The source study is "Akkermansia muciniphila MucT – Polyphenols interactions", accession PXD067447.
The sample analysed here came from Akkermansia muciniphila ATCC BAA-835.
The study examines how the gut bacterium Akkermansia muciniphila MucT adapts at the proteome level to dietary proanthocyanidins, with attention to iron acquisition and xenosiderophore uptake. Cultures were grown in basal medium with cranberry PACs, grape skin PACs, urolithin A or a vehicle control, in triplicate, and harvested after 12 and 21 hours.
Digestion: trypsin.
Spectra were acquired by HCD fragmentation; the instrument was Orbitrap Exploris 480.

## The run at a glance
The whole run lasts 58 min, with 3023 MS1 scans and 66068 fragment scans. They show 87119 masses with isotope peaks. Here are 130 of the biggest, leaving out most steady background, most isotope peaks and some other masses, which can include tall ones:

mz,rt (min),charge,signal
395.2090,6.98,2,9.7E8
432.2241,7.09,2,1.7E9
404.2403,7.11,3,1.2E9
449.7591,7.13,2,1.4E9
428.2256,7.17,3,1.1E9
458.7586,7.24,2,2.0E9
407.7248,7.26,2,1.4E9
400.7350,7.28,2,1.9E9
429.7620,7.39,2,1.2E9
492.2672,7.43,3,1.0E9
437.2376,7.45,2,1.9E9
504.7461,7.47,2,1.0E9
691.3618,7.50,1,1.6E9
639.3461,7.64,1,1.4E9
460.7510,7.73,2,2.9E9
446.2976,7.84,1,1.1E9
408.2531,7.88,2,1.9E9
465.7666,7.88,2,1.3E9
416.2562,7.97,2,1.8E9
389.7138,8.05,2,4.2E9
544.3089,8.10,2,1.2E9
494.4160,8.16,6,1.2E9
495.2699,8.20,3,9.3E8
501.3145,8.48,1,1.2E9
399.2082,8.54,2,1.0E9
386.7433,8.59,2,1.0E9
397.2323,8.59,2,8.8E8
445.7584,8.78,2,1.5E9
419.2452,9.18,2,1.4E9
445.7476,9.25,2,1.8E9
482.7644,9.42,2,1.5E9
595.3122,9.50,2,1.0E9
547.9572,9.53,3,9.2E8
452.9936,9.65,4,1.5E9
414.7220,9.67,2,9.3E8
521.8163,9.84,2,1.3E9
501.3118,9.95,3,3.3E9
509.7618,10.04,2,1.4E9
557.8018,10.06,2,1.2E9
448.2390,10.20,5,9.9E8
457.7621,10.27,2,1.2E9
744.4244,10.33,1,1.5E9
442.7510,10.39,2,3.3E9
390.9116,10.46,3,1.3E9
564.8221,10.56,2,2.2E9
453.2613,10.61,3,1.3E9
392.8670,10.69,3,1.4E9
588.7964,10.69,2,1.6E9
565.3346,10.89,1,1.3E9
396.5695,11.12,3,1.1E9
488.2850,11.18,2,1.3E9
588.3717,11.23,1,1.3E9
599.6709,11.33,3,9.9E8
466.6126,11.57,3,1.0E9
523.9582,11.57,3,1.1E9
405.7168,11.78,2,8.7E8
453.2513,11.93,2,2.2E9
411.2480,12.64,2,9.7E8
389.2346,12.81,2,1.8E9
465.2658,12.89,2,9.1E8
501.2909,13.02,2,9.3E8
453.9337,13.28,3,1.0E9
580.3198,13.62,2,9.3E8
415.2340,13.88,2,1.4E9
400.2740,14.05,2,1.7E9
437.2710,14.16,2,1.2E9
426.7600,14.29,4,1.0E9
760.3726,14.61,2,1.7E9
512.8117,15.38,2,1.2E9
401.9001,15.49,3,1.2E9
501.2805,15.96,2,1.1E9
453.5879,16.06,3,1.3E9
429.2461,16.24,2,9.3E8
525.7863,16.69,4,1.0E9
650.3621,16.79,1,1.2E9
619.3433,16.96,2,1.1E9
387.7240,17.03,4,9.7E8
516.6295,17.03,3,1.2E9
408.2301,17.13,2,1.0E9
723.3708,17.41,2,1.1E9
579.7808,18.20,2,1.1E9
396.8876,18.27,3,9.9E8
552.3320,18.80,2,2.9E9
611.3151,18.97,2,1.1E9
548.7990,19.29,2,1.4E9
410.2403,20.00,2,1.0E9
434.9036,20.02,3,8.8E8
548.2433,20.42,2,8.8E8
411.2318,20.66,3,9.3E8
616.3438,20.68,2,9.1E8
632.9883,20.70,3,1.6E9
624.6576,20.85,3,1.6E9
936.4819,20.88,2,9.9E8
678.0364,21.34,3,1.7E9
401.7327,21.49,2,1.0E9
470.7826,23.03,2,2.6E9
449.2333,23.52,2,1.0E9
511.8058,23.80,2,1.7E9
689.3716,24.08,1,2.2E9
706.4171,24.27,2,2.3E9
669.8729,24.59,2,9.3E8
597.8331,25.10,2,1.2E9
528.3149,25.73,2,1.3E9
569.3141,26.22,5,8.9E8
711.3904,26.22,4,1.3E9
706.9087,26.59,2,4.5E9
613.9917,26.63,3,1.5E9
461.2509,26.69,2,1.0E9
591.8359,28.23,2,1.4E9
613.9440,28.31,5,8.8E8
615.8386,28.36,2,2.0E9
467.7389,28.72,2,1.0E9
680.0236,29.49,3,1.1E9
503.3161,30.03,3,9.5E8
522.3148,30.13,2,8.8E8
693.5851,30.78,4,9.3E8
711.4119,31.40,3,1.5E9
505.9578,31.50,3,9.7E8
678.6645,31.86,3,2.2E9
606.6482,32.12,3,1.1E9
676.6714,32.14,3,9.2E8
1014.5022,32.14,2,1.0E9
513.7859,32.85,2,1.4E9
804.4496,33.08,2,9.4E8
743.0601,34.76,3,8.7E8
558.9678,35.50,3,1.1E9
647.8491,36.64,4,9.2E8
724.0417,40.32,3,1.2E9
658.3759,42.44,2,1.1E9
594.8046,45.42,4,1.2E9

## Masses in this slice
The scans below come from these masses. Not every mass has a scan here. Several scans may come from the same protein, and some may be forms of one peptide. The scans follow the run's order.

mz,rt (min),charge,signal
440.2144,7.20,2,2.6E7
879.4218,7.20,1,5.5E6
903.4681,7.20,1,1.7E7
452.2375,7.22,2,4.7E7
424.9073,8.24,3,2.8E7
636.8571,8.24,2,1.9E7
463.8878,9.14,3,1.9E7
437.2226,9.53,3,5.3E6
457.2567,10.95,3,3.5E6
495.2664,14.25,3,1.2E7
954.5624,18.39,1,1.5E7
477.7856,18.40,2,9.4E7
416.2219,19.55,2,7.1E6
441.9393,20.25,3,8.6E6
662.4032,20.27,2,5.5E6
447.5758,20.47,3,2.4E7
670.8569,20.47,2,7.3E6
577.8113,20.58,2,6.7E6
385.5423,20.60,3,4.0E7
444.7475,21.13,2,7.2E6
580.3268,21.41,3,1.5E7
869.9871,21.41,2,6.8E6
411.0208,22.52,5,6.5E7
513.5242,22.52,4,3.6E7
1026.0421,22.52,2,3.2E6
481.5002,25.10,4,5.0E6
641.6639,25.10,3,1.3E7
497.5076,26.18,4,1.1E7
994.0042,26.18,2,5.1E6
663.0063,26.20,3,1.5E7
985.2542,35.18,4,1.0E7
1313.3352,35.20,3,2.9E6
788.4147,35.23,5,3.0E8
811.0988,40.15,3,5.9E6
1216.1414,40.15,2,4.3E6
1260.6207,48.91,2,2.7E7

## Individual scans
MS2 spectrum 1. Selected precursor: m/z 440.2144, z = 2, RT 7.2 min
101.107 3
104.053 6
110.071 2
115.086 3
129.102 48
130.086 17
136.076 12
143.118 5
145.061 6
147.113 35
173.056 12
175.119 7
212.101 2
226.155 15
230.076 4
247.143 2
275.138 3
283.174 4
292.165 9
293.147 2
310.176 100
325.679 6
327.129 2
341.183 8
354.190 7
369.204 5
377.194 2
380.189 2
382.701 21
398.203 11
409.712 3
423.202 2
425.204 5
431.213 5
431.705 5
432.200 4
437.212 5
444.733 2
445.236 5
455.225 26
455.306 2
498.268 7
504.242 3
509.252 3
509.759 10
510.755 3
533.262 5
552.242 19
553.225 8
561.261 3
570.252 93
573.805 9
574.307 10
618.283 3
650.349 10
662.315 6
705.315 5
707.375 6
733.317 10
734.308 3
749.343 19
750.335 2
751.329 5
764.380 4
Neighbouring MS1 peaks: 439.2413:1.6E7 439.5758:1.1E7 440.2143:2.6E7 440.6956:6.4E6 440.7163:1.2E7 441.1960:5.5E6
Matched peaks:
y1 147.113
y2 310.176
y3 425.204
y5 650.349
y5^2 325.679
y6 707.375
y6^2 354.190
y7^2 382.701
b2 173.056
b3 230.076
b4 327.129
b5 455.225
b6 570.252
b7 733.317
y1-H2O 129.102
y1-NH3 130.086
y2-H2O 292.165
y2-NH3 293.147
b5-H2O 437.212
b6-H2O 552.242
b6-NH3 553.225
a2 145.061
a7 705.315
p-H2O^2 431.213
p-NH3^2 431.705
internal-GGP 212.101
internal-PK 226.155
internal-GPK 283.174
internal-PKD 341.183
internal-GPKD 398.203
internal-PKDY 504.242
K immonium 101.107
Y immonium 136.076
Interpretation: DGGPKDYK (secure, 99%)

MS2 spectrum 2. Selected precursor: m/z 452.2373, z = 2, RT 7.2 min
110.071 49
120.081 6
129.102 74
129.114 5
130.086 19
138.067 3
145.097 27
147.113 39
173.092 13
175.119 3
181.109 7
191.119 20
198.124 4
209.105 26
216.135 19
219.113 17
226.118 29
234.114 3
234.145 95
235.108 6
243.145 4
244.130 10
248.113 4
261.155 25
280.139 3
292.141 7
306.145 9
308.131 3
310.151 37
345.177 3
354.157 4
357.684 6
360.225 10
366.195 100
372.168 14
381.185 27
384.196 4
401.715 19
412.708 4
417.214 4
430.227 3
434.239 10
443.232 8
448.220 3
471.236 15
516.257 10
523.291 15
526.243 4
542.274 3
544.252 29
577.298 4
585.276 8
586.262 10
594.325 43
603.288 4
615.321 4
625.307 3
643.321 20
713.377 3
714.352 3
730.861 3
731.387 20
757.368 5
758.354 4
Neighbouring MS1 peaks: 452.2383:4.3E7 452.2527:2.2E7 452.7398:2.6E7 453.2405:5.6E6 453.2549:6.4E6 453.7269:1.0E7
Matched peaks:
y1 147.113
y2 261.155
y3 360.225
y4 523.291
y5 594.325
y6 731.387
y6^2 366.195
y7^2 401.715
b2 173.092
b3 310.151
b4 381.185
b5 544.252
b6 643.321
b7 757.368
y1-H2O 129.102
y1-NH3 130.086
y2-H2O 243.145
y2-NH3 244.130
y5-NH3 577.298
y6-NH3 714.352
y6-NH3^2 357.684
b3-H2O 292.141
b5-H2O 526.243
b6-H2O 625.307
a2 145.097
a5 516.257
a6 615.321
p-H2O^2 443.232
internal-AH-CO 181.109
internal-AH 209.105
internal-AY 235.108
internal-AHA 280.139
internal-HAY 372.168
internal-AYVN 448.220
internal-HAYV 471.236
H immonium 110.071
Interpretation: TAHAYVNK (secure, 99%)

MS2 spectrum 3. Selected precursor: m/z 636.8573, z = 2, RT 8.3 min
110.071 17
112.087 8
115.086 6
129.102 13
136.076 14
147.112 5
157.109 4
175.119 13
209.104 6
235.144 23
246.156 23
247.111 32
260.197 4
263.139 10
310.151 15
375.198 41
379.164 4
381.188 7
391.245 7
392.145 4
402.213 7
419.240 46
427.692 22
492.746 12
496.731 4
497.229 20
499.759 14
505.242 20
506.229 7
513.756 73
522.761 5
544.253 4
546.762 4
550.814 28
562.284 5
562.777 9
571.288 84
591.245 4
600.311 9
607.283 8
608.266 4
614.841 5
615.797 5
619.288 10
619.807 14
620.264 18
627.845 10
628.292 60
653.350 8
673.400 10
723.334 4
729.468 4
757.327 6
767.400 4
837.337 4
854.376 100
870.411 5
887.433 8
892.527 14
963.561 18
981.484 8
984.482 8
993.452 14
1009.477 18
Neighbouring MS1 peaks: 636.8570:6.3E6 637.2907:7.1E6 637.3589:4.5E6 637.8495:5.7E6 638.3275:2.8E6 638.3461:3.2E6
Against scan 2, this peptide measures about 369.24 Da heavier. The peaks in common include scan 2's b3, b4, b5 and y1. Shifted by that mass, divided by the ion's charge: that scan's y3 to 729.468 (y6 here), y4 to 892.527 (y7 here), y5 to 963.561 (y8 here), y6^2 to 550.814 (y9^2 here).
Matched peaks:
y1 147.112
y2 260.197
y6 729.468
y7 892.527
y8 963.561
y9^2 550.814
b3 310.151
b4 381.188
b5 544.253
y1-H2O 129.102
p-H2O^2 627.845
H immonium 110.071
Y immonium 136.076
Interpretation: TAHAYVNKQLK (probable, 90%)

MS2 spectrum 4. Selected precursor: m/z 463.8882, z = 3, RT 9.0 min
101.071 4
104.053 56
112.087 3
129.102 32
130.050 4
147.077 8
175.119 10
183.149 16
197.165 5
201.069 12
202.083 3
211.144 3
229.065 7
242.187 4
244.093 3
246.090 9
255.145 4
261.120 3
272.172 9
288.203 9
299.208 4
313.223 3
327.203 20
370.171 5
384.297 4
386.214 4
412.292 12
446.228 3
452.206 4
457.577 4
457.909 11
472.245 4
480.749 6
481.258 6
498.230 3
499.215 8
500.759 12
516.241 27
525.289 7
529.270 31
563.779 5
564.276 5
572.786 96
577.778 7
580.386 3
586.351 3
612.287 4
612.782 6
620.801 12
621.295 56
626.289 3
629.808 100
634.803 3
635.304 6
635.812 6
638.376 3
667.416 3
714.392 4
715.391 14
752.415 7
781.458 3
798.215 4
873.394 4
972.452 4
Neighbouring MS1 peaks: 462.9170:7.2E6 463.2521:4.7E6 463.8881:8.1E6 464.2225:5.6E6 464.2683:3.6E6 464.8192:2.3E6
Matched peaks:
y1 175.119
y2 272.172
y3 386.214
y7^2 472.245
y8^2 500.759
y9^2 529.270
y10^2 572.786
y11^2 629.808
b2 246.090
y2-NH3 255.145
y4-NH3 525.289
y5-NH3 638.376
y6-NH3 752.415
y10-H2O^2 563.779
y10-NH3^2 564.276
y11-H2O^2 620.801
y11-NH3^2 621.295
b2-NH3 229.065
internal-NS 202.083
M immonium 104.053
R-NH3 immonium 112.087
Interpretation: MNSGGC[+71.0371]NIRNPR (favoured, 75%) / anything else (outside chance, 25%)

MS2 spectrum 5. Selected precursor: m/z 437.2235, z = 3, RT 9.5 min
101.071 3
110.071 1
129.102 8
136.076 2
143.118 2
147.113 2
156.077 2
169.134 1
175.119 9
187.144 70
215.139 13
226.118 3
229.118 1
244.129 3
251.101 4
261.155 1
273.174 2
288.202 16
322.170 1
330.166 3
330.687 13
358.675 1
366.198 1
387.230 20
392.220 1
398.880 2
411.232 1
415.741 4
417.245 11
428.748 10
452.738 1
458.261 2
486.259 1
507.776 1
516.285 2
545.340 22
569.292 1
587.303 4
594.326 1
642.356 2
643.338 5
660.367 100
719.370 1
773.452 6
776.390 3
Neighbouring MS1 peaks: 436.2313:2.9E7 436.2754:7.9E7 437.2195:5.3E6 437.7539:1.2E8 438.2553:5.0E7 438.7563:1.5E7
Relative to scan 2, this peptide measures about 406.19 Da heavier. Recurring here: scan 2's y1, y2, y5 and y6^2.
Matched peaks:
y1 147.113
y2 261.155
y5 594.326
y6^2 366.198
y9^2 516.285
y10^3 398.880
b6^2 358.675
y1-H2O 129.102
y2-NH3 244.129
y9-NH3^2 507.776
a2 251.101
H immonium 110.071
Y immonium 136.076
Interpretation: DYKTAHAYVNK (probable, 90%)
Further peaks fit a co-eluting peptide: TLDKEIR/2 at m/z 437.75, with y1 175.119, b2 215.139, y2 288.202, b3 330.166, y3 417.245, b4 458.261, y4 545.340, b5 587.303, y5 660.367, y6 773.452

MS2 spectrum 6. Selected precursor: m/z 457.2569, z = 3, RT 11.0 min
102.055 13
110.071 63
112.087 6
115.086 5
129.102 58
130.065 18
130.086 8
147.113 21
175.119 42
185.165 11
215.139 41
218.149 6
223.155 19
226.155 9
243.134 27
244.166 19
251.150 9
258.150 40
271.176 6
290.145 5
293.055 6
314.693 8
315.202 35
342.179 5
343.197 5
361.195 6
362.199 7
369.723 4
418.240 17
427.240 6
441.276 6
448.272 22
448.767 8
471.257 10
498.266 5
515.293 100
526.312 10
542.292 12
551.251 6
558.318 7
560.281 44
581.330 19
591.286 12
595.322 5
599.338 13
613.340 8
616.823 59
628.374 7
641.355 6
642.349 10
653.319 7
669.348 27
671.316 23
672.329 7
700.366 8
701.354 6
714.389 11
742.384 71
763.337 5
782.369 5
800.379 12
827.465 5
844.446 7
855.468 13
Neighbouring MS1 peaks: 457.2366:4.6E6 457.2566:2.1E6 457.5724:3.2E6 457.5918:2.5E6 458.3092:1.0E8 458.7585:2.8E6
Matched peaks:
y1 175.119
y2 290.145
y3 418.240
y4 515.293
y4^2 258.150
y5 628.374
y5^2 314.693
y7 844.446
b4 427.240
b5 526.312
b6 613.340
b7 742.384
b8 855.468
y4-NH3 498.266
a7 714.389
E immonium 102.055
R-NH3 immonium 112.087
Interpretation: GNRVVSELPKDR (secure, 99%)

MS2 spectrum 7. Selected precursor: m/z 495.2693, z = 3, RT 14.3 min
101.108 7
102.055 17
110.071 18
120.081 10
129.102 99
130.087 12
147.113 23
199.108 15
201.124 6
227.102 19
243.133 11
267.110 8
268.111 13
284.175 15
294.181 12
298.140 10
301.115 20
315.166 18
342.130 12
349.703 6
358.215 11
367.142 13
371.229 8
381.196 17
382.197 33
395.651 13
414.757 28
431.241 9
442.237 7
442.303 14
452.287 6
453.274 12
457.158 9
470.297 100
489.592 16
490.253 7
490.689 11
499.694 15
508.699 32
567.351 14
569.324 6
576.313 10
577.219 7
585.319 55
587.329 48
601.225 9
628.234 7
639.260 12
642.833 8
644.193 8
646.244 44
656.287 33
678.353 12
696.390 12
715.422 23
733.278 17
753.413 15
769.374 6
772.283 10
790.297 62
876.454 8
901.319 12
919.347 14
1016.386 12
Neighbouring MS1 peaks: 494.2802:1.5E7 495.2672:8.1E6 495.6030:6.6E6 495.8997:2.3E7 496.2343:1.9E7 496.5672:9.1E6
Matched peaks:
y1 147.113
y2 294.181
y3 431.241
y5 587.329
y6 715.422
y6^2 358.215
y7^2 414.757
y10^2 585.319
y11^2 642.833
y12^2 678.353
b3 315.166
b6 656.287
b7 769.374
y1-H2O 129.102
y1-NH3 130.087
y6-NH3^2 349.703
y10-H2O^2 576.313
b3-NH3 298.140
b6-NH3 639.260
a1 101.108
p-NH3^3 489.592
internal-DPE 342.130
internal-DPED 457.158
E immonium 102.055
H immonium 110.071
F immonium 120.081
Interpretation: KADPEDIKGVHFK (secure, 99%)

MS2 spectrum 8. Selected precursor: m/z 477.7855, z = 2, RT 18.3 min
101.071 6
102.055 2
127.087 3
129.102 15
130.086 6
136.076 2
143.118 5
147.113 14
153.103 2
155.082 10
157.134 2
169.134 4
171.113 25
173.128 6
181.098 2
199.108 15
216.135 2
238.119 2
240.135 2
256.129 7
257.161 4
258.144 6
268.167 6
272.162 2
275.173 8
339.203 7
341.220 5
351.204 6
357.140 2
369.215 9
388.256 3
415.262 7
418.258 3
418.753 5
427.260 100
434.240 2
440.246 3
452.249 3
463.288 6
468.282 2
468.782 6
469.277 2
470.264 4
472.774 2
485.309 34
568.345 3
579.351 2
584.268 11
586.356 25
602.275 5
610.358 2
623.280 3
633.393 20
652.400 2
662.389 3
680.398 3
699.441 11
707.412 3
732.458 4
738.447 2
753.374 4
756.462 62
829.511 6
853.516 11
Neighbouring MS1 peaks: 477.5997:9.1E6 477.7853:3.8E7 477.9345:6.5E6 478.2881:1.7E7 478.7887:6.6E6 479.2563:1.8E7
Matched peaks:
y1 147.113
y2 275.173
y3 388.256
y4 485.309
y5 586.356
y6 699.441
y7 756.462
y8 853.516
y8^2 427.260
b2 199.108
b3 256.129
b4 369.215
b5 470.264
b7 680.398
y1-H2O 129.102
y1-NH3 130.086
y2-H2O 257.161
y2-NH3 258.144
y4-NH3 468.282
y5-H2O 568.345
y6-H2O^2 341.220
y7-H2O 738.447
y8-H2O^2 418.258
b2-H2O 181.098
b3-H2O 238.119
b4-H2O 351.204
b5-H2O 452.249
b7-H2O 662.389
a2 171.113
a7 652.400
p-H2O^2 468.782
internal-PG-CO 127.087
internal-PG 155.082
internal-PGL 268.167
internal-GLT 272.162
internal-PLQ 339.203
internal-PGLTPL 579.351
Q immonium 101.071
Interpretation: TPGLTPLQK (secure, 99%)
Further peaks fit a co-eluting peptide: QSSALDPVGITSKK/3 at m/z 477.60, with y4 463.288, b6 602.275, y6 633.393, y7 732.458, y8 829.511

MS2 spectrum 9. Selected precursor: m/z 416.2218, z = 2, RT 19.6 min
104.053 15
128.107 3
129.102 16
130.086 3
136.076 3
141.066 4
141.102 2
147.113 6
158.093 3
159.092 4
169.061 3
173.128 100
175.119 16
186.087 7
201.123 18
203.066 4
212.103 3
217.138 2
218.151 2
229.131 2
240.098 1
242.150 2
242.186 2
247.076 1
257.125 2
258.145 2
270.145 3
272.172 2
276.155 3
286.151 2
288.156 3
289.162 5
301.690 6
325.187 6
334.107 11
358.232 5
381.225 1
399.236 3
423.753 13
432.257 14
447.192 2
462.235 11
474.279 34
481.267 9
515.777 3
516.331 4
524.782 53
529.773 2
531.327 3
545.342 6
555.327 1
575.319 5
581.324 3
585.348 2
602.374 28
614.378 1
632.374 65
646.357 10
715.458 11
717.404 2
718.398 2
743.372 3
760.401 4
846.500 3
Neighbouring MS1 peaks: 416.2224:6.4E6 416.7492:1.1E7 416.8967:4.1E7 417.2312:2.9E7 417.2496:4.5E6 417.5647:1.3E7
Matched peaks:
y1 147.113
y2 276.155
y3 462.235
y4 575.319
y5 646.357
y6 760.401
b2 186.087
b3 257.125
y1-H2O 129.102
y1-NH3 130.086
y2-H2O 258.145
y6-NH3 743.372
b2-NH3 169.061
b3-NH3 240.098
a2 158.093
a3 229.131
W immonium 159.092
Interpretation: ANALWEK (probable, 90%)
Further peaks fit a co-eluting peptide: SLSDMLKGKGGR/3 at m/z 416.90, with y1 175.119, b2 201.123, b3 288.156, y3 289.162, y5 474.279, y6 602.374, y7 715.458, y8 846.500

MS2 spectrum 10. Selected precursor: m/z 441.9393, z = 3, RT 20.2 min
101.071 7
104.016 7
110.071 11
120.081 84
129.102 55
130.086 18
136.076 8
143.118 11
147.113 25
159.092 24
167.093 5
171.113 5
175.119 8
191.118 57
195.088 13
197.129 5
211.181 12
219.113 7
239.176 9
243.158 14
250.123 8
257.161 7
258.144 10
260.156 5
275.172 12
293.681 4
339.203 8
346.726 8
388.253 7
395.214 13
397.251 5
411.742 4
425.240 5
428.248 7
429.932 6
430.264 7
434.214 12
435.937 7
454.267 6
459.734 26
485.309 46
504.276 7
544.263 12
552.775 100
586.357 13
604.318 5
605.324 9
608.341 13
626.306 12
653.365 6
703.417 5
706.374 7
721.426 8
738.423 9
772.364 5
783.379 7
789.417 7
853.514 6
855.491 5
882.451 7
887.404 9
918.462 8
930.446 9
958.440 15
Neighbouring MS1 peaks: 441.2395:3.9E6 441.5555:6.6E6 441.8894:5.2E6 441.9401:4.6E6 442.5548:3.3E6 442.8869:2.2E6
Against scan 8, this peptide measures about 369.24 Da heavier. Shared peaks include scan 8's y1, y2, y3, y4, y5 and y8.
Matched peaks:
y1 147.113
y2 275.172
y3 388.253
y4 485.309
y4^2 243.158
y5 586.357
y5^2 293.681
y8 853.514
y1-H2O 129.102
y1-NH3 130.086
y2-H2O 257.161
y2-NH3 258.144
b4-NH3 454.267
b6-NH3 608.341
b7-NH3 721.426
b8-NH3^2 411.742
a1 101.071
p-H2O^3 435.937
internal-PLQ 339.203
Interpretation: QLKTPGLTPLQK (secure, 99%)

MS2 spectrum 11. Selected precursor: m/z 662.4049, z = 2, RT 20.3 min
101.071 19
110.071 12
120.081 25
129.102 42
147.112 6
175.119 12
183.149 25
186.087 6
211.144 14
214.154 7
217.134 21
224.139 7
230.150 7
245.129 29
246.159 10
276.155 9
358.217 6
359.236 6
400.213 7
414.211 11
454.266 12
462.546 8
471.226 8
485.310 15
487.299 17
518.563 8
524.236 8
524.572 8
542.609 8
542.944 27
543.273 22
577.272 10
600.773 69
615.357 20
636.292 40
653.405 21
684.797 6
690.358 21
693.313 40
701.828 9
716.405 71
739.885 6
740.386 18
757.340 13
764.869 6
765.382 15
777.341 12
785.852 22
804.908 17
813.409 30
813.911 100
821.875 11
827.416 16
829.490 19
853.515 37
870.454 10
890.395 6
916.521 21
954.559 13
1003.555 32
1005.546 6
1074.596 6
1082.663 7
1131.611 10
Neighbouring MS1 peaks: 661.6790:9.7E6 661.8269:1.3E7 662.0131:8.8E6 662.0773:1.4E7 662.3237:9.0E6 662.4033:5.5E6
The same neutral mass as scan 10, at another charge and at about the same time. The peaks in common include scan 10's y1, y4 and y8.
Matched peaks:
y1 147.112
y4 485.310
y8 853.515
y9 954.559
y10 1082.663
y1-H2O 129.102
b2-H2O 224.139
b4-NH3 454.266
a1 101.071
a2 214.154
p-H2O^2 653.405
Interpretation: QLKTPGLTPLQK (probable, 90%)
Further peaks fit a co-eluting peptide: AGREYIHNSGDANQGASSITQQLAR/4 at m/z 661.83, with y1 175.119, y2 246.159, b4 414.211, y4 487.299, b5 577.272, y5 615.357, b6 690.358, y6 716.405, b7 827.416, y7 829.490, y8 916.521, y9 1003.555, y10 1074.596, y11 1131.611

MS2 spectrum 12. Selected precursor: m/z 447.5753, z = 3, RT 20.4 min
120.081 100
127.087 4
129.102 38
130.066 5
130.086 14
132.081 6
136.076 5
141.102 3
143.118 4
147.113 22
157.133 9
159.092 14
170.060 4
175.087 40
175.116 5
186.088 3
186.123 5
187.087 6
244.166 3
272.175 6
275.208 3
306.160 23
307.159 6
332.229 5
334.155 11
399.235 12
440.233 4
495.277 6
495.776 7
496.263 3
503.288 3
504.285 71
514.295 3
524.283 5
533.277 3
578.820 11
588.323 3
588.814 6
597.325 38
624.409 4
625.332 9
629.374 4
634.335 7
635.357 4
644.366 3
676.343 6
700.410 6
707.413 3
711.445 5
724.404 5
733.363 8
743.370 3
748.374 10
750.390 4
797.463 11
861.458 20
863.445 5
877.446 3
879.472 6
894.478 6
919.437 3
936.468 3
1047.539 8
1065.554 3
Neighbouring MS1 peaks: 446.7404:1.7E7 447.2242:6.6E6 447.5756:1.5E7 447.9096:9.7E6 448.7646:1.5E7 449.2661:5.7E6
Matched peaks:
y1 147.113
y2 275.208
y3 332.229
y7 894.478
y8^2 504.285
y9^2 597.325
b2 334.155
y1-H2O 129.102
y1-NH3 130.086
y7-NH3 877.446
y8-H2O^2 495.277
y8-NH3^2 495.776
y9-H2O^2 588.323
y9-NH3^2 588.814
a2 306.160
internal-GK 186.123
F immonium 120.081
Y immonium 136.076
W immonium 159.092
Interpretation: FWLYRNEGKK (secure, 99%)

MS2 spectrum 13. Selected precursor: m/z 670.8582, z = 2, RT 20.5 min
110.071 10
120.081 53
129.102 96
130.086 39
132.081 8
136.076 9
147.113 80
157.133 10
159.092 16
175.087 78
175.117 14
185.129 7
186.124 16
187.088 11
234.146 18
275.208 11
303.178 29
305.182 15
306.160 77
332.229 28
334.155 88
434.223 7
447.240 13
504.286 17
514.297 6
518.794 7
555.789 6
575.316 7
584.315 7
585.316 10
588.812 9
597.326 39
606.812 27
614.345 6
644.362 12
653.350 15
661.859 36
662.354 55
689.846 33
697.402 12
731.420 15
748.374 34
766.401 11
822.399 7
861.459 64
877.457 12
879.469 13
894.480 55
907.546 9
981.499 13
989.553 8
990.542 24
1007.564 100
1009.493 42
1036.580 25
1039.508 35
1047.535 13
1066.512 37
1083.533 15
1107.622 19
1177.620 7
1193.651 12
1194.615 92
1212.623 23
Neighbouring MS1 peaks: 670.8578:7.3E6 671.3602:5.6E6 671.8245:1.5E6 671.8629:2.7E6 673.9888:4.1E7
Same neutral mass as scan 12, at another charge and at about the same time. Shared peaks include scan 12's b2, y1, y2, y3, y7, y8^2 and y9^2.
Matched peaks:
y1 147.113
y2 275.208
y3 332.229
y5 575.316
y6 731.420
y7 894.480
y8 1007.564
y8^2 504.286
y9 1193.651
y9^2 597.326
b2 334.155
b3 447.240
b5 766.401
b7 1009.493
b8 1066.512
b9 1194.615
y1-H2O 129.102
y1-NH3 130.086
y7-NH3 877.457
y8-H2O 989.553
y8-NH3 990.542
a2 306.160
a7 981.499
p-H2O^2 661.859
internal-GK 186.124
F immonium 120.081
Y immonium 136.076
W immonium 159.092
p-H2O^2 M+1 662.354
Interpretation: FWLYRNEGKK (secure, 99%)

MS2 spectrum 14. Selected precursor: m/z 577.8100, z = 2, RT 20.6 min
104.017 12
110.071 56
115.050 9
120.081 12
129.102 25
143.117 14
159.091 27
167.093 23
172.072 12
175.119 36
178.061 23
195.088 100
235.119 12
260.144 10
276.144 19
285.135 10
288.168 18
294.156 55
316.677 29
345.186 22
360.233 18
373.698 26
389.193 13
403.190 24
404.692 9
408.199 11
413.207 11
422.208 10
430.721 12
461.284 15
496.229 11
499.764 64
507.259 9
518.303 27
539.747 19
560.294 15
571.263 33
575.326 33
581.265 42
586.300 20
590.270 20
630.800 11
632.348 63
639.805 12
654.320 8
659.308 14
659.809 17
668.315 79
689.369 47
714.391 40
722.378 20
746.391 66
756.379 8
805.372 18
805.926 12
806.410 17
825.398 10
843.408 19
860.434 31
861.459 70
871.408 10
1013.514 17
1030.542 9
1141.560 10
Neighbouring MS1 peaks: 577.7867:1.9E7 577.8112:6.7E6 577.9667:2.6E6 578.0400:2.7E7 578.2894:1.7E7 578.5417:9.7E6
Matched peaks:
y1 175.119
y4 586.300
y5 714.391
y6 861.459
y7^2 499.764
b3 294.156
b3-H2O 276.144
a2 129.102
H immonium 110.071
F immonium 120.081
Interpretation: GVHFKYTFR (secure, 99%)
Further peaks fit a co-eluting peptide: GHVNYPHWSTVGLNGGGGGTGKR/4 at m/z 577.79, with b2 195.088, y3 360.233, b4 408.199, y4 461.284, y5 518.303, b5 571.263, y6 575.326, y7 632.348, b6 668.315, y8 689.369, y9 746.391, b7 805.372, y10 860.434, y12 1030.542

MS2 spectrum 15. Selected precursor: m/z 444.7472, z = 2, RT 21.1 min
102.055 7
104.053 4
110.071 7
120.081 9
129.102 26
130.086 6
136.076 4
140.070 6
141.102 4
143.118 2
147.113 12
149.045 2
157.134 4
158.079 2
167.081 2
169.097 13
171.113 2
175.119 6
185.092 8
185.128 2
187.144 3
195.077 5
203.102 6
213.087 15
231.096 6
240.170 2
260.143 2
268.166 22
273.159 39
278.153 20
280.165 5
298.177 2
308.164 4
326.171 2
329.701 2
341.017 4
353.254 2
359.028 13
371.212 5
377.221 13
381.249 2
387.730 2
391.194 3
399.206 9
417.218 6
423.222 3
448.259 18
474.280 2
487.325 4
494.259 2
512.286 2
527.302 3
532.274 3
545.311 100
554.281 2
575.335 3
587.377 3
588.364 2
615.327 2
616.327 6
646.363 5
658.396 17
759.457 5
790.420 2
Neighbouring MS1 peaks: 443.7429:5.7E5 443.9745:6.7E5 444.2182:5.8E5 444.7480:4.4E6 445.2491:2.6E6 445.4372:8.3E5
Matched peaks:
y1 147.113
y2 278.153
y3 377.221
y4 448.259
y5 545.311
y5^2 273.159
y6 658.396
y6^2 329.701
b2 231.096
y1-H2O 129.102
y1-NH3 130.086
y2-H2O 260.143
b2-H2O 213.087
b3-H2O 326.171
b4-H2O 423.222
b5-H2O 494.259
a1 102.055
a2 203.102
internal-PA-CO 141.102
internal-AV-CO 143.118
internal-PA 169.097
internal-AV 171.113
internal-PAV 268.166
internal-LPAV 381.249
internal-PAVM 399.206
M immonium 104.053
Interpretation: ETLPAVMK (secure, 99%)

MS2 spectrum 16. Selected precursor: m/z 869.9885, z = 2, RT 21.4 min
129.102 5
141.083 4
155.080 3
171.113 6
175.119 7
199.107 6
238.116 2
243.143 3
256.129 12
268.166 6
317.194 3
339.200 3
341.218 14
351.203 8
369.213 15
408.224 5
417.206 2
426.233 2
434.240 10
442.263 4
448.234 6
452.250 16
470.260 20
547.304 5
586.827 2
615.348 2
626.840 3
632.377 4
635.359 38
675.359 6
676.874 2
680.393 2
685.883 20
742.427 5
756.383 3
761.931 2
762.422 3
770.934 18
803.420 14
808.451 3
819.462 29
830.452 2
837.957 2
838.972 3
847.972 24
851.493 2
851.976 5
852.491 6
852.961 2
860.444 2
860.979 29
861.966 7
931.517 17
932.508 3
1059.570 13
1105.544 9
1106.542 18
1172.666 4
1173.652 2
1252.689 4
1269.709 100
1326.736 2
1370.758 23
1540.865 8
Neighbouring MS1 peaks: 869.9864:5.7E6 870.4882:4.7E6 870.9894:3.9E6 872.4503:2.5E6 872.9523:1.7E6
Compared with scan 8, this peptide measures about 784.41 Da heavier. The peaks in common include scan 8's b2, b3, b4, b5 and b7. Shifted by that mass: scan 8's y1 to 931.517 (y8 here), y2 to 1059.570 (y9 here), y3 to 1172.666 (y10 here), y4 to 1269.709 (y11 here), y5 to 1370.758 (y12 here).
Matched peaks:
y1 175.119
y3 317.194
y4 448.234
y5 547.304
y6 675.359
y7 803.420
y8 931.517
y9 1059.570
y10 1172.666
y10^2 586.827
y11 1269.709
y11^2 635.359
y12 1370.758
y12^2 685.883
y13^2 742.427
y14 1540.865
y14^2 770.934
y15^2 819.462
b2 199.107
b3 256.129
b4 369.213
b5 470.260
b7 680.393
b8 808.451
y11-NH3 1252.689
y11-NH3^2 626.840
y12-H2O^2 676.874
y14-H2O^2 761.931
y14-NH3^2 762.422
b3-H2O 238.116
b4-H2O 351.203
b5-H2O 452.250
a2 171.113
a4 341.218
a5 442.263
p-H2O^2 860.979
internal-PG 155.080
internal-PGL 268.166
internal-PLQ 339.200
Interpretation: TPGLTPLQKQQVMAAR (secure, 99%)

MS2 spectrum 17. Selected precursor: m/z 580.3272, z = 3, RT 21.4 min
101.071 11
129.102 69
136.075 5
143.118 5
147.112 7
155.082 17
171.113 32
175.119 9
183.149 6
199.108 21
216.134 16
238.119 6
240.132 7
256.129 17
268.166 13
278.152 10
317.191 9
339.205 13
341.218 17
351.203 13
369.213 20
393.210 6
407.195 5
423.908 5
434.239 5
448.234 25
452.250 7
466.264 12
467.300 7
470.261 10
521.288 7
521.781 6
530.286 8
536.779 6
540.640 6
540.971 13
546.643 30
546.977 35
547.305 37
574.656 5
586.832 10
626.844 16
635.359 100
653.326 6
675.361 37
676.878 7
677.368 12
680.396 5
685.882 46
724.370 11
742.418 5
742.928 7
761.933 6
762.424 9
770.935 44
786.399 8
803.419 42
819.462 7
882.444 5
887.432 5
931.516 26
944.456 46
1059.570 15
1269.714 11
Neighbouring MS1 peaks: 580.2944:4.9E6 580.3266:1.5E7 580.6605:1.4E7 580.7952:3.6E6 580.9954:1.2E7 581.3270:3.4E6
Same neutral mass as scan 16, at another charge and at about the same time. Shared peaks include scan 16's y9, y10^2, y11, y11^2, y12^2, y13^2, y14^2 and y15^2.
Matched peaks:
y1 175.119
y3 317.191
y4 448.234
y5 547.305
y6 675.361
y7 803.419
y8 931.516
y8^2 466.264
y9 1059.570
y9^2 530.286
y10^2 586.832
y11 1269.714
y11^2 635.359
y12^2 685.882
y13^2 742.418
y14^2 770.935
y15^2 819.462
y15^3 546.643
b2 199.108
b3 256.129
b4 369.213
b5 470.261
b7 680.396
y7-NH3 786.399
y9-NH3^2 521.781
y11-NH3^2 626.844
y12-H2O^2 676.878
y12-NH3^2 677.368
y14-H2O^2 761.933
y14-NH3^2 762.424
b3-H2O 238.119
b4-H2O 351.203
b5-H2O 452.250
a2 171.113
a4 341.218
p-NH3^3 574.656
internal-PG 155.082
internal-PGL 268.166
internal-PLQ 339.205
internal-PLQK 467.300
Q immonium 101.071
y15^3 M+1 546.977
Interpretation: TPGLTPLQKQQVMAAR (secure, 99%)
Further peaks fit a co-eluting peptide: SKGYAFVEMK/2 at m/z 580.29, with y1 147.112, b2 216.134, y2 278.152, y3 407.195, y6 724.370, y7 887.432, y8 944.456

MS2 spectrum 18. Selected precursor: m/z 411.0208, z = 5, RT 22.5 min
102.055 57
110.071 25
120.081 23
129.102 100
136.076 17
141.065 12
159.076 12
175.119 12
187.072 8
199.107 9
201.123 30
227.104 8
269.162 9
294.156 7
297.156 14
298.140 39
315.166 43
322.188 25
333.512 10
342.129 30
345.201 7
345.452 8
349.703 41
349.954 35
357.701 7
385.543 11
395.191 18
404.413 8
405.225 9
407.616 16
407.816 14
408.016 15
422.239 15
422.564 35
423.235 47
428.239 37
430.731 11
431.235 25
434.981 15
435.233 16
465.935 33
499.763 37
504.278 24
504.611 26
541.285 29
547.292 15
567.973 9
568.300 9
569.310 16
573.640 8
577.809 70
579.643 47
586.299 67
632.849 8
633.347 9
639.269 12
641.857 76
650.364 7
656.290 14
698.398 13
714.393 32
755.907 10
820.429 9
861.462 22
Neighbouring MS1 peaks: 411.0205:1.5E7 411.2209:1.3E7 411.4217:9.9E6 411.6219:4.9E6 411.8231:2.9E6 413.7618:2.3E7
Relative to scan 7, this peptide measures about 567.28 Da heavier. Recurring here: scan 7's b3 and b6. Shifted by that mass, divided by the ion's charge: that scan's y1 to 714.393 (y5 here), y2 to 861.462 (y6 here), y6^2 to 641.857 (y10^2 here), y7^2 to 698.398 (y11^2 here).
Matched peaks:
y1 175.119
y2 322.188
y3 423.235
y4 586.299
y5 714.393
y5^2 357.701
y6 861.462
y6^2 431.235
y7^2 499.763
y7^3 333.512
y9^2 577.809
y9^3 385.543
y10^2 641.857
y10^3 428.239
y11^2 698.398
y11^3 465.935
y12^2 755.907
y12^3 504.278
y13^2 820.429
y13^3 547.292
y14^3 579.643
b3 315.166
b6 656.290
y3-H2O 405.225
y10-H2O^2 632.849
y10-NH3^2 633.347
b3-H2O 297.156
b3-NH3 298.140
b4-NH3 395.191
b6-NH3 639.269
p-NH3^5 407.616
internal-AD-CO 159.076
internal-AD 187.072
internal-PE-CO 199.107
internal-PE 227.104
internal-GVH 294.156
internal-DPE 342.129
E immonium 102.055
H immonium 110.071
F immonium 120.081
Y immonium 136.076
p-NH3^5 M+1 407.816
p-NH3^5 M+2 408.016
y12^3 M+1 504.611
Interpretation: KADPEDIKGVHFKYTFR (secure, 99%)

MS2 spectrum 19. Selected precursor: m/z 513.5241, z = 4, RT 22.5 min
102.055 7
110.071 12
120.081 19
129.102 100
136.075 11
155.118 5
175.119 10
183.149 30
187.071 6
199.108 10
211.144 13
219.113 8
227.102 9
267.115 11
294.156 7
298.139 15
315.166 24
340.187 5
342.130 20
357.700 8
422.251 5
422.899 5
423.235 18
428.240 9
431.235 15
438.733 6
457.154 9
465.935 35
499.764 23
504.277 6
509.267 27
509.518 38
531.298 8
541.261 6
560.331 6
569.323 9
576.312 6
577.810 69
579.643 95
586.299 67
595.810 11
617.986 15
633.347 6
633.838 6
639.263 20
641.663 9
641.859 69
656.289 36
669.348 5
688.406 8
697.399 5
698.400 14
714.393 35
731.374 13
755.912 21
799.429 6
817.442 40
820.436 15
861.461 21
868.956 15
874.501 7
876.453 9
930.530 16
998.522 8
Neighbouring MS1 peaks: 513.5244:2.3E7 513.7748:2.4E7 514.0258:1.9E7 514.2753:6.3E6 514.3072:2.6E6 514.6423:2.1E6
The same neutral mass as scan 18, in a different charge state and at about the same time. Shared peaks include scan 18's y10^2, y10^3, y11^2, y11^3, y12^2, y12^3, y13^2 and y14^3.
Matched peaks:
y1 175.119
y3 423.235
y4 586.299
y5 714.393
y5^2 357.700
y6 861.461
y6^2 431.235
y7 998.522
y7^2 499.764
y9^2 577.810
y10^2 641.859
y10^3 428.240
y11^2 698.400
y11^3 465.935
y12^2 755.912
y12^3 504.277
y13^2 820.436
y14^2 868.956
y14^3 579.643
y15^3 617.986
y16^3 641.663
b3 315.166
b5 541.261
b6 656.289
b11^2 595.810
b12^2 669.348
y10-NH3^2 633.347
b3-NH3 298.139
b6-NH3 639.263
p-NH3^4 509.267
internal-AD 187.071
internal-PE-CO 199.108
internal-PE 227.102
internal-GVH 294.156
internal-DPE 342.130
internal-KGVH 422.251
internal-DPED 457.154
E immonium 102.055
H immonium 110.071
F immonium 120.081
Y immonium 136.075
p-NH3^4 M+1 509.518
Interpretation: KADPEDIKGVHFKYTFR (secure, 99%)

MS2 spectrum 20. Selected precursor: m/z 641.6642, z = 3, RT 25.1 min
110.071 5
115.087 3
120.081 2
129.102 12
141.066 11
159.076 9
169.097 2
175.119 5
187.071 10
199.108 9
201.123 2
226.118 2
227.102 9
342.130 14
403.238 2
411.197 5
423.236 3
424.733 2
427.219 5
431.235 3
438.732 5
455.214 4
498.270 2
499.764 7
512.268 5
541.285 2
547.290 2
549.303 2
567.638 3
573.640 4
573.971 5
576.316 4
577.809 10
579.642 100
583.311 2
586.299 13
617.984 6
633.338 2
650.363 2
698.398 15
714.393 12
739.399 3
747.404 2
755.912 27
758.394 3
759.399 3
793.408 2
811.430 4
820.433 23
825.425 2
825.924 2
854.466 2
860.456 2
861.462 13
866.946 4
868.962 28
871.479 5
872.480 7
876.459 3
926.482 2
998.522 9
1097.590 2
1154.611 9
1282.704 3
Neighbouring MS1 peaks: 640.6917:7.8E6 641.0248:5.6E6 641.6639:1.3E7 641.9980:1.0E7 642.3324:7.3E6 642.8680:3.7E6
Compared with scan 19, this peptide measures about 128.10 Da lighter. Recurring here: that scan's y7^2, y9^2, y11^2, y12^2, y13^2, y14^2, y14^3 and y15^3. Shifted by that mass: that scan's b3 to 187.071 (b2 here).
Matched peaks:
y1 175.119
y3 423.236
y4 586.299
y5 714.393
y6 861.462
y6^2 431.235
y7 998.522
y7^2 499.764
y8 1097.590
y8^2 549.303
y9 1154.611
y9^2 577.809
y10 1282.704
y11^2 698.398
y12^2 755.912
y13^2 820.433
y13^3 547.290
y14^2 868.962
y14^3 579.642
y15^2 926.482
y15^3 617.984
b2 187.071
y10-NH3^2 633.338
y12-NH3^2 747.404
y13-H2O^2 811.430
a2 159.076
internal-PE-CO 199.108
internal-PE 227.102
internal-DPE 342.130
internal-PEDI 455.214
internal-PEDIK 583.311
H immonium 110.071
F immonium 120.081
Interpretation: ADPEDIKGVHFKYTFR (secure, 99%)

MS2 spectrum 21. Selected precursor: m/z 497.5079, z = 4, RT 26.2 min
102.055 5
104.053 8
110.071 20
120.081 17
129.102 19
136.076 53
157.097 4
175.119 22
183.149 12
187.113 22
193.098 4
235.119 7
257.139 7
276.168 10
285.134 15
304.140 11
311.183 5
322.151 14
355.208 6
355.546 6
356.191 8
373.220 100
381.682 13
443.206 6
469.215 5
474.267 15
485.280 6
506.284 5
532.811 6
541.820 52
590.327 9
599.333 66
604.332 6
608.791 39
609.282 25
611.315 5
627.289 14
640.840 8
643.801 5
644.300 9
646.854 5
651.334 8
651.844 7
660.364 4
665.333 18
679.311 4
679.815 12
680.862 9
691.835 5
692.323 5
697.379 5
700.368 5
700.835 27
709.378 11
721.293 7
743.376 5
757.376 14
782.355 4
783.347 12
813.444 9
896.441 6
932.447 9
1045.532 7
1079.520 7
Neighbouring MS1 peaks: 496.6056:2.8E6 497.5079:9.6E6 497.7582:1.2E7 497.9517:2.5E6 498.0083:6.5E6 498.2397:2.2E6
Matched peaks:
y1 175.119
y2 276.168
y3 373.220
y3^2 187.113
y4 474.267
y7 813.444
y8^2 485.280
y9^2 541.820
y10^2 599.333
y11^2 680.862
y12^2 709.378
b3 322.151
b4 469.215
b6 627.289
b12^2 700.835
b13^2 757.376
y3-H2O 355.208
y3-NH3 356.191
y9-H2O^2 532.811
y10-H2O^2 590.327
y12-H2O^2 700.368
b3-H2O 304.140
b6-H2O 609.282
b12-H2O^2 691.835
b12-NH3^2 692.323
a2 157.097
internal-PH 235.119
internal-HF-CO 257.139
internal-HF 285.134
internal-HFTG 443.206
E immonium 102.055
H immonium 110.071
F immonium 120.081
Y immonium 136.076
Interpretation: SPHFTGYDLRPELTPTR (secure, 99%)

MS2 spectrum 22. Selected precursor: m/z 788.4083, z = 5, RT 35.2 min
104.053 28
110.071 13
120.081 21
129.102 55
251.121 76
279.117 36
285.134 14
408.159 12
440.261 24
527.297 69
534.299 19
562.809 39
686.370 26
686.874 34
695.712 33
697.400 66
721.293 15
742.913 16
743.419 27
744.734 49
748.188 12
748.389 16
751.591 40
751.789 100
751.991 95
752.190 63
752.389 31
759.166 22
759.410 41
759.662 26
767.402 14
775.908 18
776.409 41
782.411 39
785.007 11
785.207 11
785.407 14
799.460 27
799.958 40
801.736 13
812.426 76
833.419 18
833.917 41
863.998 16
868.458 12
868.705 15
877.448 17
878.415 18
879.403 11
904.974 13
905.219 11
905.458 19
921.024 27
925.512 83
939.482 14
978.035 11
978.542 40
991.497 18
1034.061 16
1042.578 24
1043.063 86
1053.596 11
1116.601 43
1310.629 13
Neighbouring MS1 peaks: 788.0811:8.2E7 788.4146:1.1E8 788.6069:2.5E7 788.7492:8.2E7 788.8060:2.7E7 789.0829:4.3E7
Matched peaks:
y6 799.460
y9^2 534.299
y10^2 562.809
y33^5 751.591
y1-H2O 129.102
p-NH3^5 785.007
M immonium 104.053
H immonium 110.071
F immonium 120.081
y33^5 M+1 751.789
y33^5 M+2 751.991
y33^5 M+3 752.190
p-NH3^5 M+1 785.207
p-NH3^5 M+2 785.407
Interpretation: SPHFTGYDLRPELTPTRVNVSSMLDGPGNYKITFK (uncertain, 60%) / anything else (uncertain, 40%)
Further peaks fit a co-eluting peptide: MFEDNKLLGNFKLDGISPAPR/3 at m/z 788.08, with b2 279.117, b3 408.159, y4 440.261, y5 527.297, y7 697.400, y8 812.426, y9 925.512, b8 991.497

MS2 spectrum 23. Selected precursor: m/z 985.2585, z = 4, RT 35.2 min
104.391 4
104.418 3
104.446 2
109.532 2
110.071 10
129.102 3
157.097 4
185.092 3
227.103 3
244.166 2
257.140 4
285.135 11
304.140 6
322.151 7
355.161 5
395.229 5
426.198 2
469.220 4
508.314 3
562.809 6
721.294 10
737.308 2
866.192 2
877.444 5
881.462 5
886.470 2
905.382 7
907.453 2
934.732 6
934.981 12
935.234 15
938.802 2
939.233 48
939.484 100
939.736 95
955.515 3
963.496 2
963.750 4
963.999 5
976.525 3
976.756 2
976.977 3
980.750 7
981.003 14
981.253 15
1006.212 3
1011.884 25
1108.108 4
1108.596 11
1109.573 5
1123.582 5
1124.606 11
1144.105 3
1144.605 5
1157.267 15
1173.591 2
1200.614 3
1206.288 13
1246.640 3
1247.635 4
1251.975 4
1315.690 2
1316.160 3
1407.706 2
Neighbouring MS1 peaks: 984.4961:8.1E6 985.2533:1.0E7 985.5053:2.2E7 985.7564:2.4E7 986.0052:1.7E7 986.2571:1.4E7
Matched peaks:
y3 395.229
y4 508.314
y10 1124.606
y10^2 562.809
y27^3 1011.884
y30^3 1123.582
y31^3 1157.267
y32^3 1206.288
y33^3 1251.975
y33^4 939.233
y34^4 963.496
b2 185.092
b3 322.151
b4 469.220
b8 905.382
b25^2 1407.706
b25^3 938.802
y1-H2O 129.102
b3-H2O 304.140
a2 157.097
p-H2O^4 980.750
p-NH3^4 981.003
H immonium 110.071
y33^4 M+1 939.484
y33^4 M+2 939.736
y34^4 M+1 963.750
y34^4 M+2 963.999
p-NH3^4 M+1 981.253
Interpretation: SPHFTGYDLRPELTPTRVNVSSMLDGPGNYKITFK (uncertain, 60%) / anything else (uncertain, 40%)

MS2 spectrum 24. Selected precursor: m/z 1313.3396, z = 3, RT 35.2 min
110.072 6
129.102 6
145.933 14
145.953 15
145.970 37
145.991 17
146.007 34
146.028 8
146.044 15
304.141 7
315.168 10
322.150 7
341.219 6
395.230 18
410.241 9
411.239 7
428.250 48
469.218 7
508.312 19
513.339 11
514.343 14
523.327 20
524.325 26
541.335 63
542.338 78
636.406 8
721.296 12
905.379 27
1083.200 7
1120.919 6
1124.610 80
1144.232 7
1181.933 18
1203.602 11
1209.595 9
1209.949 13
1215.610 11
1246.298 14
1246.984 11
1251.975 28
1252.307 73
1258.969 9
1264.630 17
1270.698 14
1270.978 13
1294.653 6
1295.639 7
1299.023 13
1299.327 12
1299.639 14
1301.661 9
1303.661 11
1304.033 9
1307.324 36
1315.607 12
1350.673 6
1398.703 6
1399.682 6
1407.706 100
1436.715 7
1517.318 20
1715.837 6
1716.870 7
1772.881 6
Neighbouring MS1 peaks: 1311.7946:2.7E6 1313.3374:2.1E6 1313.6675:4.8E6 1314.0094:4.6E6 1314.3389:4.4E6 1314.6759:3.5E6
Against scan 21, this peptide measures about 1950.99 Da heavier. Recurring here: scan 21's b3 and b4. Shifted by that mass, divided by the ion's charge: scan 21's y9^2 to 1517.318 (y27^2 here).
Matched peaks:
y3 395.230
y4 508.312
y5 636.406
y10 1124.610
y27^2 1517.318
y33^3 1251.975
b3 322.150
b4 469.218
b8 905.379
b25^2 1407.706
b31^2 1715.837
y1-H2O 129.102
b3-H2O 304.141
b25-H2O^2 1398.703
p-H2O^3 1307.324
H immonium 110.072
y33^3 M+1 1252.307
Interpretation: SPHFTGYDLRPELTPTRVNVSSMLDGPGNYKITFK (uncertain, 60%) / anything else (uncertain, 40%)

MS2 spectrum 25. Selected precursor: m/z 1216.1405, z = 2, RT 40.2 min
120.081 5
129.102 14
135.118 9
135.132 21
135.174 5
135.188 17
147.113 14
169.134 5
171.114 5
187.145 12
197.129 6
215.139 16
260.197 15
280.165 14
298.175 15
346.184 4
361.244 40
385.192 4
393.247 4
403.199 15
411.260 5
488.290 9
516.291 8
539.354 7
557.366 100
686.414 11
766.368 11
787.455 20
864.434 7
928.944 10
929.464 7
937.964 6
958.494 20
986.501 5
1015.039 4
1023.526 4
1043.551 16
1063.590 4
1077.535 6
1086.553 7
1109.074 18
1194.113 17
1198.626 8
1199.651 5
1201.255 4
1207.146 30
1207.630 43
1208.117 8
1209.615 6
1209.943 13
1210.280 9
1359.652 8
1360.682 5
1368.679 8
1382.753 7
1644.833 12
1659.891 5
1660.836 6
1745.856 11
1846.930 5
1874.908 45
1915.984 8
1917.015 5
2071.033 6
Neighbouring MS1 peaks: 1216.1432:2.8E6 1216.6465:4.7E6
Matched peaks:
y1 147.113
y2 260.197
y3 361.244
y5 557.366
y6 686.414
y7 787.455
y9 1063.590
y11 1382.753
y13 1659.891
y16 1915.984
y16^2 958.494
y17^2 1015.039
y18^2 1043.551
y19^2 1109.074
b2 215.139
b3 346.184
b4 403.199
b5 516.291
b12 1368.679
b13^2 766.368
b14 1644.833
b15 1745.856
b16 1874.908
b16^2 937.964
b17^2 986.501
b18 2071.033
b19^2 1086.553
y1-H2O 129.102
y5-H2O 539.354
b2-H2O 197.129
b4-H2O 385.192
b15-H2O^2 864.434
b16-H2O^2 928.944
b16-NH3^2 929.464
b19-H2O^2 1077.535
a2 187.145
a5 488.290
p-H2O^2 1207.146
p-NH3^2 1207.630
internal-GI 171.114
internal-PVT-H2O 280.165
internal-PVT 298.175
internal-PVTL 411.260
Interpretation: TLMGIGAQNYYRYLTEPVTLK (secure, 99%)

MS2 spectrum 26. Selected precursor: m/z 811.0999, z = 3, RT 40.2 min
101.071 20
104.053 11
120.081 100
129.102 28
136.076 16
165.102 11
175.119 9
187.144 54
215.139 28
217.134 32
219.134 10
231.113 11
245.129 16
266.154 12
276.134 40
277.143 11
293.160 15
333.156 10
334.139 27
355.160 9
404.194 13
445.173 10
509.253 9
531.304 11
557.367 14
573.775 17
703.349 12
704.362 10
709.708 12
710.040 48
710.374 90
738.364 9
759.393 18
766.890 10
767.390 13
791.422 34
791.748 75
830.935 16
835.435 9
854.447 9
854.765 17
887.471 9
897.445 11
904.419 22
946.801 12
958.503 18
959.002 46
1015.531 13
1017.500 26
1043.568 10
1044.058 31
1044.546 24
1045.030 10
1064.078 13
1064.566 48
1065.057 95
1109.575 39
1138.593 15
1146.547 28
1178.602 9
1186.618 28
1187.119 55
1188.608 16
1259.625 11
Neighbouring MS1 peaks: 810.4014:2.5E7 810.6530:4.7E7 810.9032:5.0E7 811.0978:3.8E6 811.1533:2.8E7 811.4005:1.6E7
The same neutral mass as scan 25, in a different charge state and at about the same time. Recurring here: that scan's b2, y5, y16^2 and y18^2.
Matched peaks:
y5 557.367
y16^2 958.503
y18^2 1043.568
b2 215.139
y1-H2O 129.102
a2 187.144
Q immonium 101.071
M immonium 104.053
Y immonium 136.076
Interpretation: TLMGIGAQNYYRYLTEPVTLK (uncertain, 60%) / anything else (uncertain, 40%)

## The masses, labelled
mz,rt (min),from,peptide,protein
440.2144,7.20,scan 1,DGGPKDYK,Glycosyl hydrolase family 98 putative carbohydrate-binding module domain-containing protein (B2UL84)
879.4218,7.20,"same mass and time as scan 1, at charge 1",DGGPKDYK,Glycosyl hydrolase family 98 putative carbohydrate-binding module domain-containing protein (B2UL84)
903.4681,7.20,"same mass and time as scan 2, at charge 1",TAHAYVNK,Glycosyl hydrolase family 98 putative carbohydrate-binding module domain-containing protein (B2UL84)
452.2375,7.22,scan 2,TAHAYVNK,Glycosyl hydrolase family 98 putative carbohydrate-binding module domain-containing protein (B2UL84)
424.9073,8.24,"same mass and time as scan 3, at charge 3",TAHAYVNKQLK,Glycosyl hydrolase family 98 putative carbohydrate-binding module domain-containing protein (B2UL84)
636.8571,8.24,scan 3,TAHAYVNKQLK,Glycosyl hydrolase family 98 putative carbohydrate-binding module domain-containing protein (B2UL84)
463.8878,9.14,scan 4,MNSGGC[+71.0371]NIRNPR (uncertain),"Glycosyl hydrolase family 98 putative carbohydrate-binding module domain-containing protein (B2UL84), if the peptide is right"
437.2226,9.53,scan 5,DYKTAHAYVNK,Glycosyl hydrolase family 98 putative carbohydrate-binding module domain-containing protein (B2UL84)
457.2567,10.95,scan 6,GNRVVSELPKDR,Glycosyl hydrolase family 98 putative carbohydrate-binding module domain-containing protein (B2UL84)
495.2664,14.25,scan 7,KADPEDIKGVHFK,Glycosyl hydrolase family 98 putative carbohydrate-binding module domain-containing protein (B2UL84)
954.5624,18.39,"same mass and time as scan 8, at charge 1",TPGLTPLQK,Glycosyl hydrolase family 98 putative carbohydrate-binding module domain-containing protein (B2UL84)
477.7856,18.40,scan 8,TPGLTPLQK,Glycosyl hydrolase family 98 putative carbohydrate-binding module domain-containing protein (B2UL84)
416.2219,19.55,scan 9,ANALWEK,Glycosyl hydrolase family 98 putative carbohydrate-binding module domain-containing protein (B2UL84)
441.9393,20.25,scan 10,QLKTPGLTPLQK,Glycosyl hydrolase family 98 putative carbohydrate-binding module domain-containing protein (B2UL84)
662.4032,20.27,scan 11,QLKTPGLTPLQK,Glycosyl hydrolase family 98 putative carbohydrate-binding module domain-containing protein (B2UL84)
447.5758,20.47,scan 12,FWLYRNEGKK,Glycosyl hydrolase family 98 putative carbohydrate-binding module domain-containing protein (B2UL84)
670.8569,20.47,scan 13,FWLYRNEGKK,Glycosyl hydrolase family 98 putative carbohydrate-binding module domain-containing protein (B2UL84)
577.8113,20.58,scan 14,GVHFKYTFR,Glycosyl hydrolase family 98 putative carbohydrate-binding module domain-containing protein (B2UL84)
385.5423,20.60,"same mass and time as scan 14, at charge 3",GVHFKYTFR,Glycosyl hydrolase family 98 putative carbohydrate-binding module domain-containing protein (B2UL84)
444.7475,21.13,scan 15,ETLPAVMK,Glycosyl hydrolase family 98 putative carbohydrate-binding module domain-containing protein (B2UL84)
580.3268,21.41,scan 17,TPGLTPLQKQQVMAAR,Glycosyl hydrolase family 98 putative carbohydrate-binding module domain-containing protein (B2UL84)
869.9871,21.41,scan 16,TPGLTPLQKQQVMAAR,Glycosyl hydrolase family 98 putative carbohydrate-binding module domain-containing protein (B2UL84)
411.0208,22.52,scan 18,KADPEDIKGVHFKYTFR,Glycosyl hydrolase family 98 putative carbohydrate-binding module domain-containing protein (B2UL84)
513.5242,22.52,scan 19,KADPEDIKGVHFKYTFR,Glycosyl hydrolase family 98 putative carbohydrate-binding module domain-containing protein (B2UL84)
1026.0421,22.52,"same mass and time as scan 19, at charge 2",KADPEDIKGVHFKYTFR,Glycosyl hydrolase family 98 putative carbohydrate-binding module domain-containing protein (B2UL84)
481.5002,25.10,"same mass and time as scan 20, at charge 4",ADPEDIKGVHFKYTFR,Glycosyl hydrolase family 98 putative carbohydrate-binding module domain-containing protein (B2UL84)
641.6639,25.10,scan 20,ADPEDIKGVHFKYTFR,Glycosyl hydrolase family 98 putative carbohydrate-binding module domain-containing protein (B2UL84)
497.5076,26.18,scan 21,SPHFTGYDLRPELTPTR,Glycosyl hydrolase family 98 putative carbohydrate-binding module domain-containing protein (B2UL84)
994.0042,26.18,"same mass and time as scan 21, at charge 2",SPHFTGYDLRPELTPTR,Glycosyl hydrolase family 98 putative carbohydrate-binding module domain-containing protein (B2UL84)
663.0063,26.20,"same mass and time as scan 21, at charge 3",SPHFTGYDLRPELTPTR,Glycosyl hydrolase family 98 putative carbohydrate-binding module domain-containing protein (B2UL84)
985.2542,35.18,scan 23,SPHFTGYDLRPELTPTRVNVSSMLDGPGNYKITFK (uncertain),"Glycosyl hydrolase family 98 putative carbohydrate-binding module domain-containing protein (B2UL84), if the peptide is right"
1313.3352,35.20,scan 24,SPHFTGYDLRPELTPTRVNVSSMLDGPGNYKITFK (uncertain),"Glycosyl hydrolase family 98 putative carbohydrate-binding module domain-containing protein (B2UL84), if the peptide is right"
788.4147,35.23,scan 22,SPHFTGYDLRPELTPTRVNVSSMLDGPGNYKITFK (uncertain),"Glycosyl hydrolase family 98 putative carbohydrate-binding module domain-containing protein (B2UL84), if the peptide is right"
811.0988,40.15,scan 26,TLMGIGAQNYYRYLTEPVTLK (uncertain),"Glycosyl hydrolase family 98 putative carbohydrate-binding module domain-containing protein (B2UL84), if the peptide is right"
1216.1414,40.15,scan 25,TLMGIGAQNYYRYLTEPVTLK,Glycosyl hydrolase family 98 putative carbohydrate-binding module domain-containing protein (B2UL84)
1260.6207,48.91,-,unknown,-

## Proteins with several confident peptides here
- Scans 1, 2, 3, 5, 6, 7, 8, 9, 10, 11, 12, 13, 14, 15, 16, 17, 18, 19, 20, 21 and 25: 17 peptides of Glycosyl hydrolase family 98 putative carbohydrate-binding module domain-containing protein (Amuc_0026, B2UL84). These scans cover residues 124-131, 143-149, 186-202, 220-264, 281-318 and 352-363 of its 405 residues. Scans 4, 22, 23, 24 and 26 may belong here too.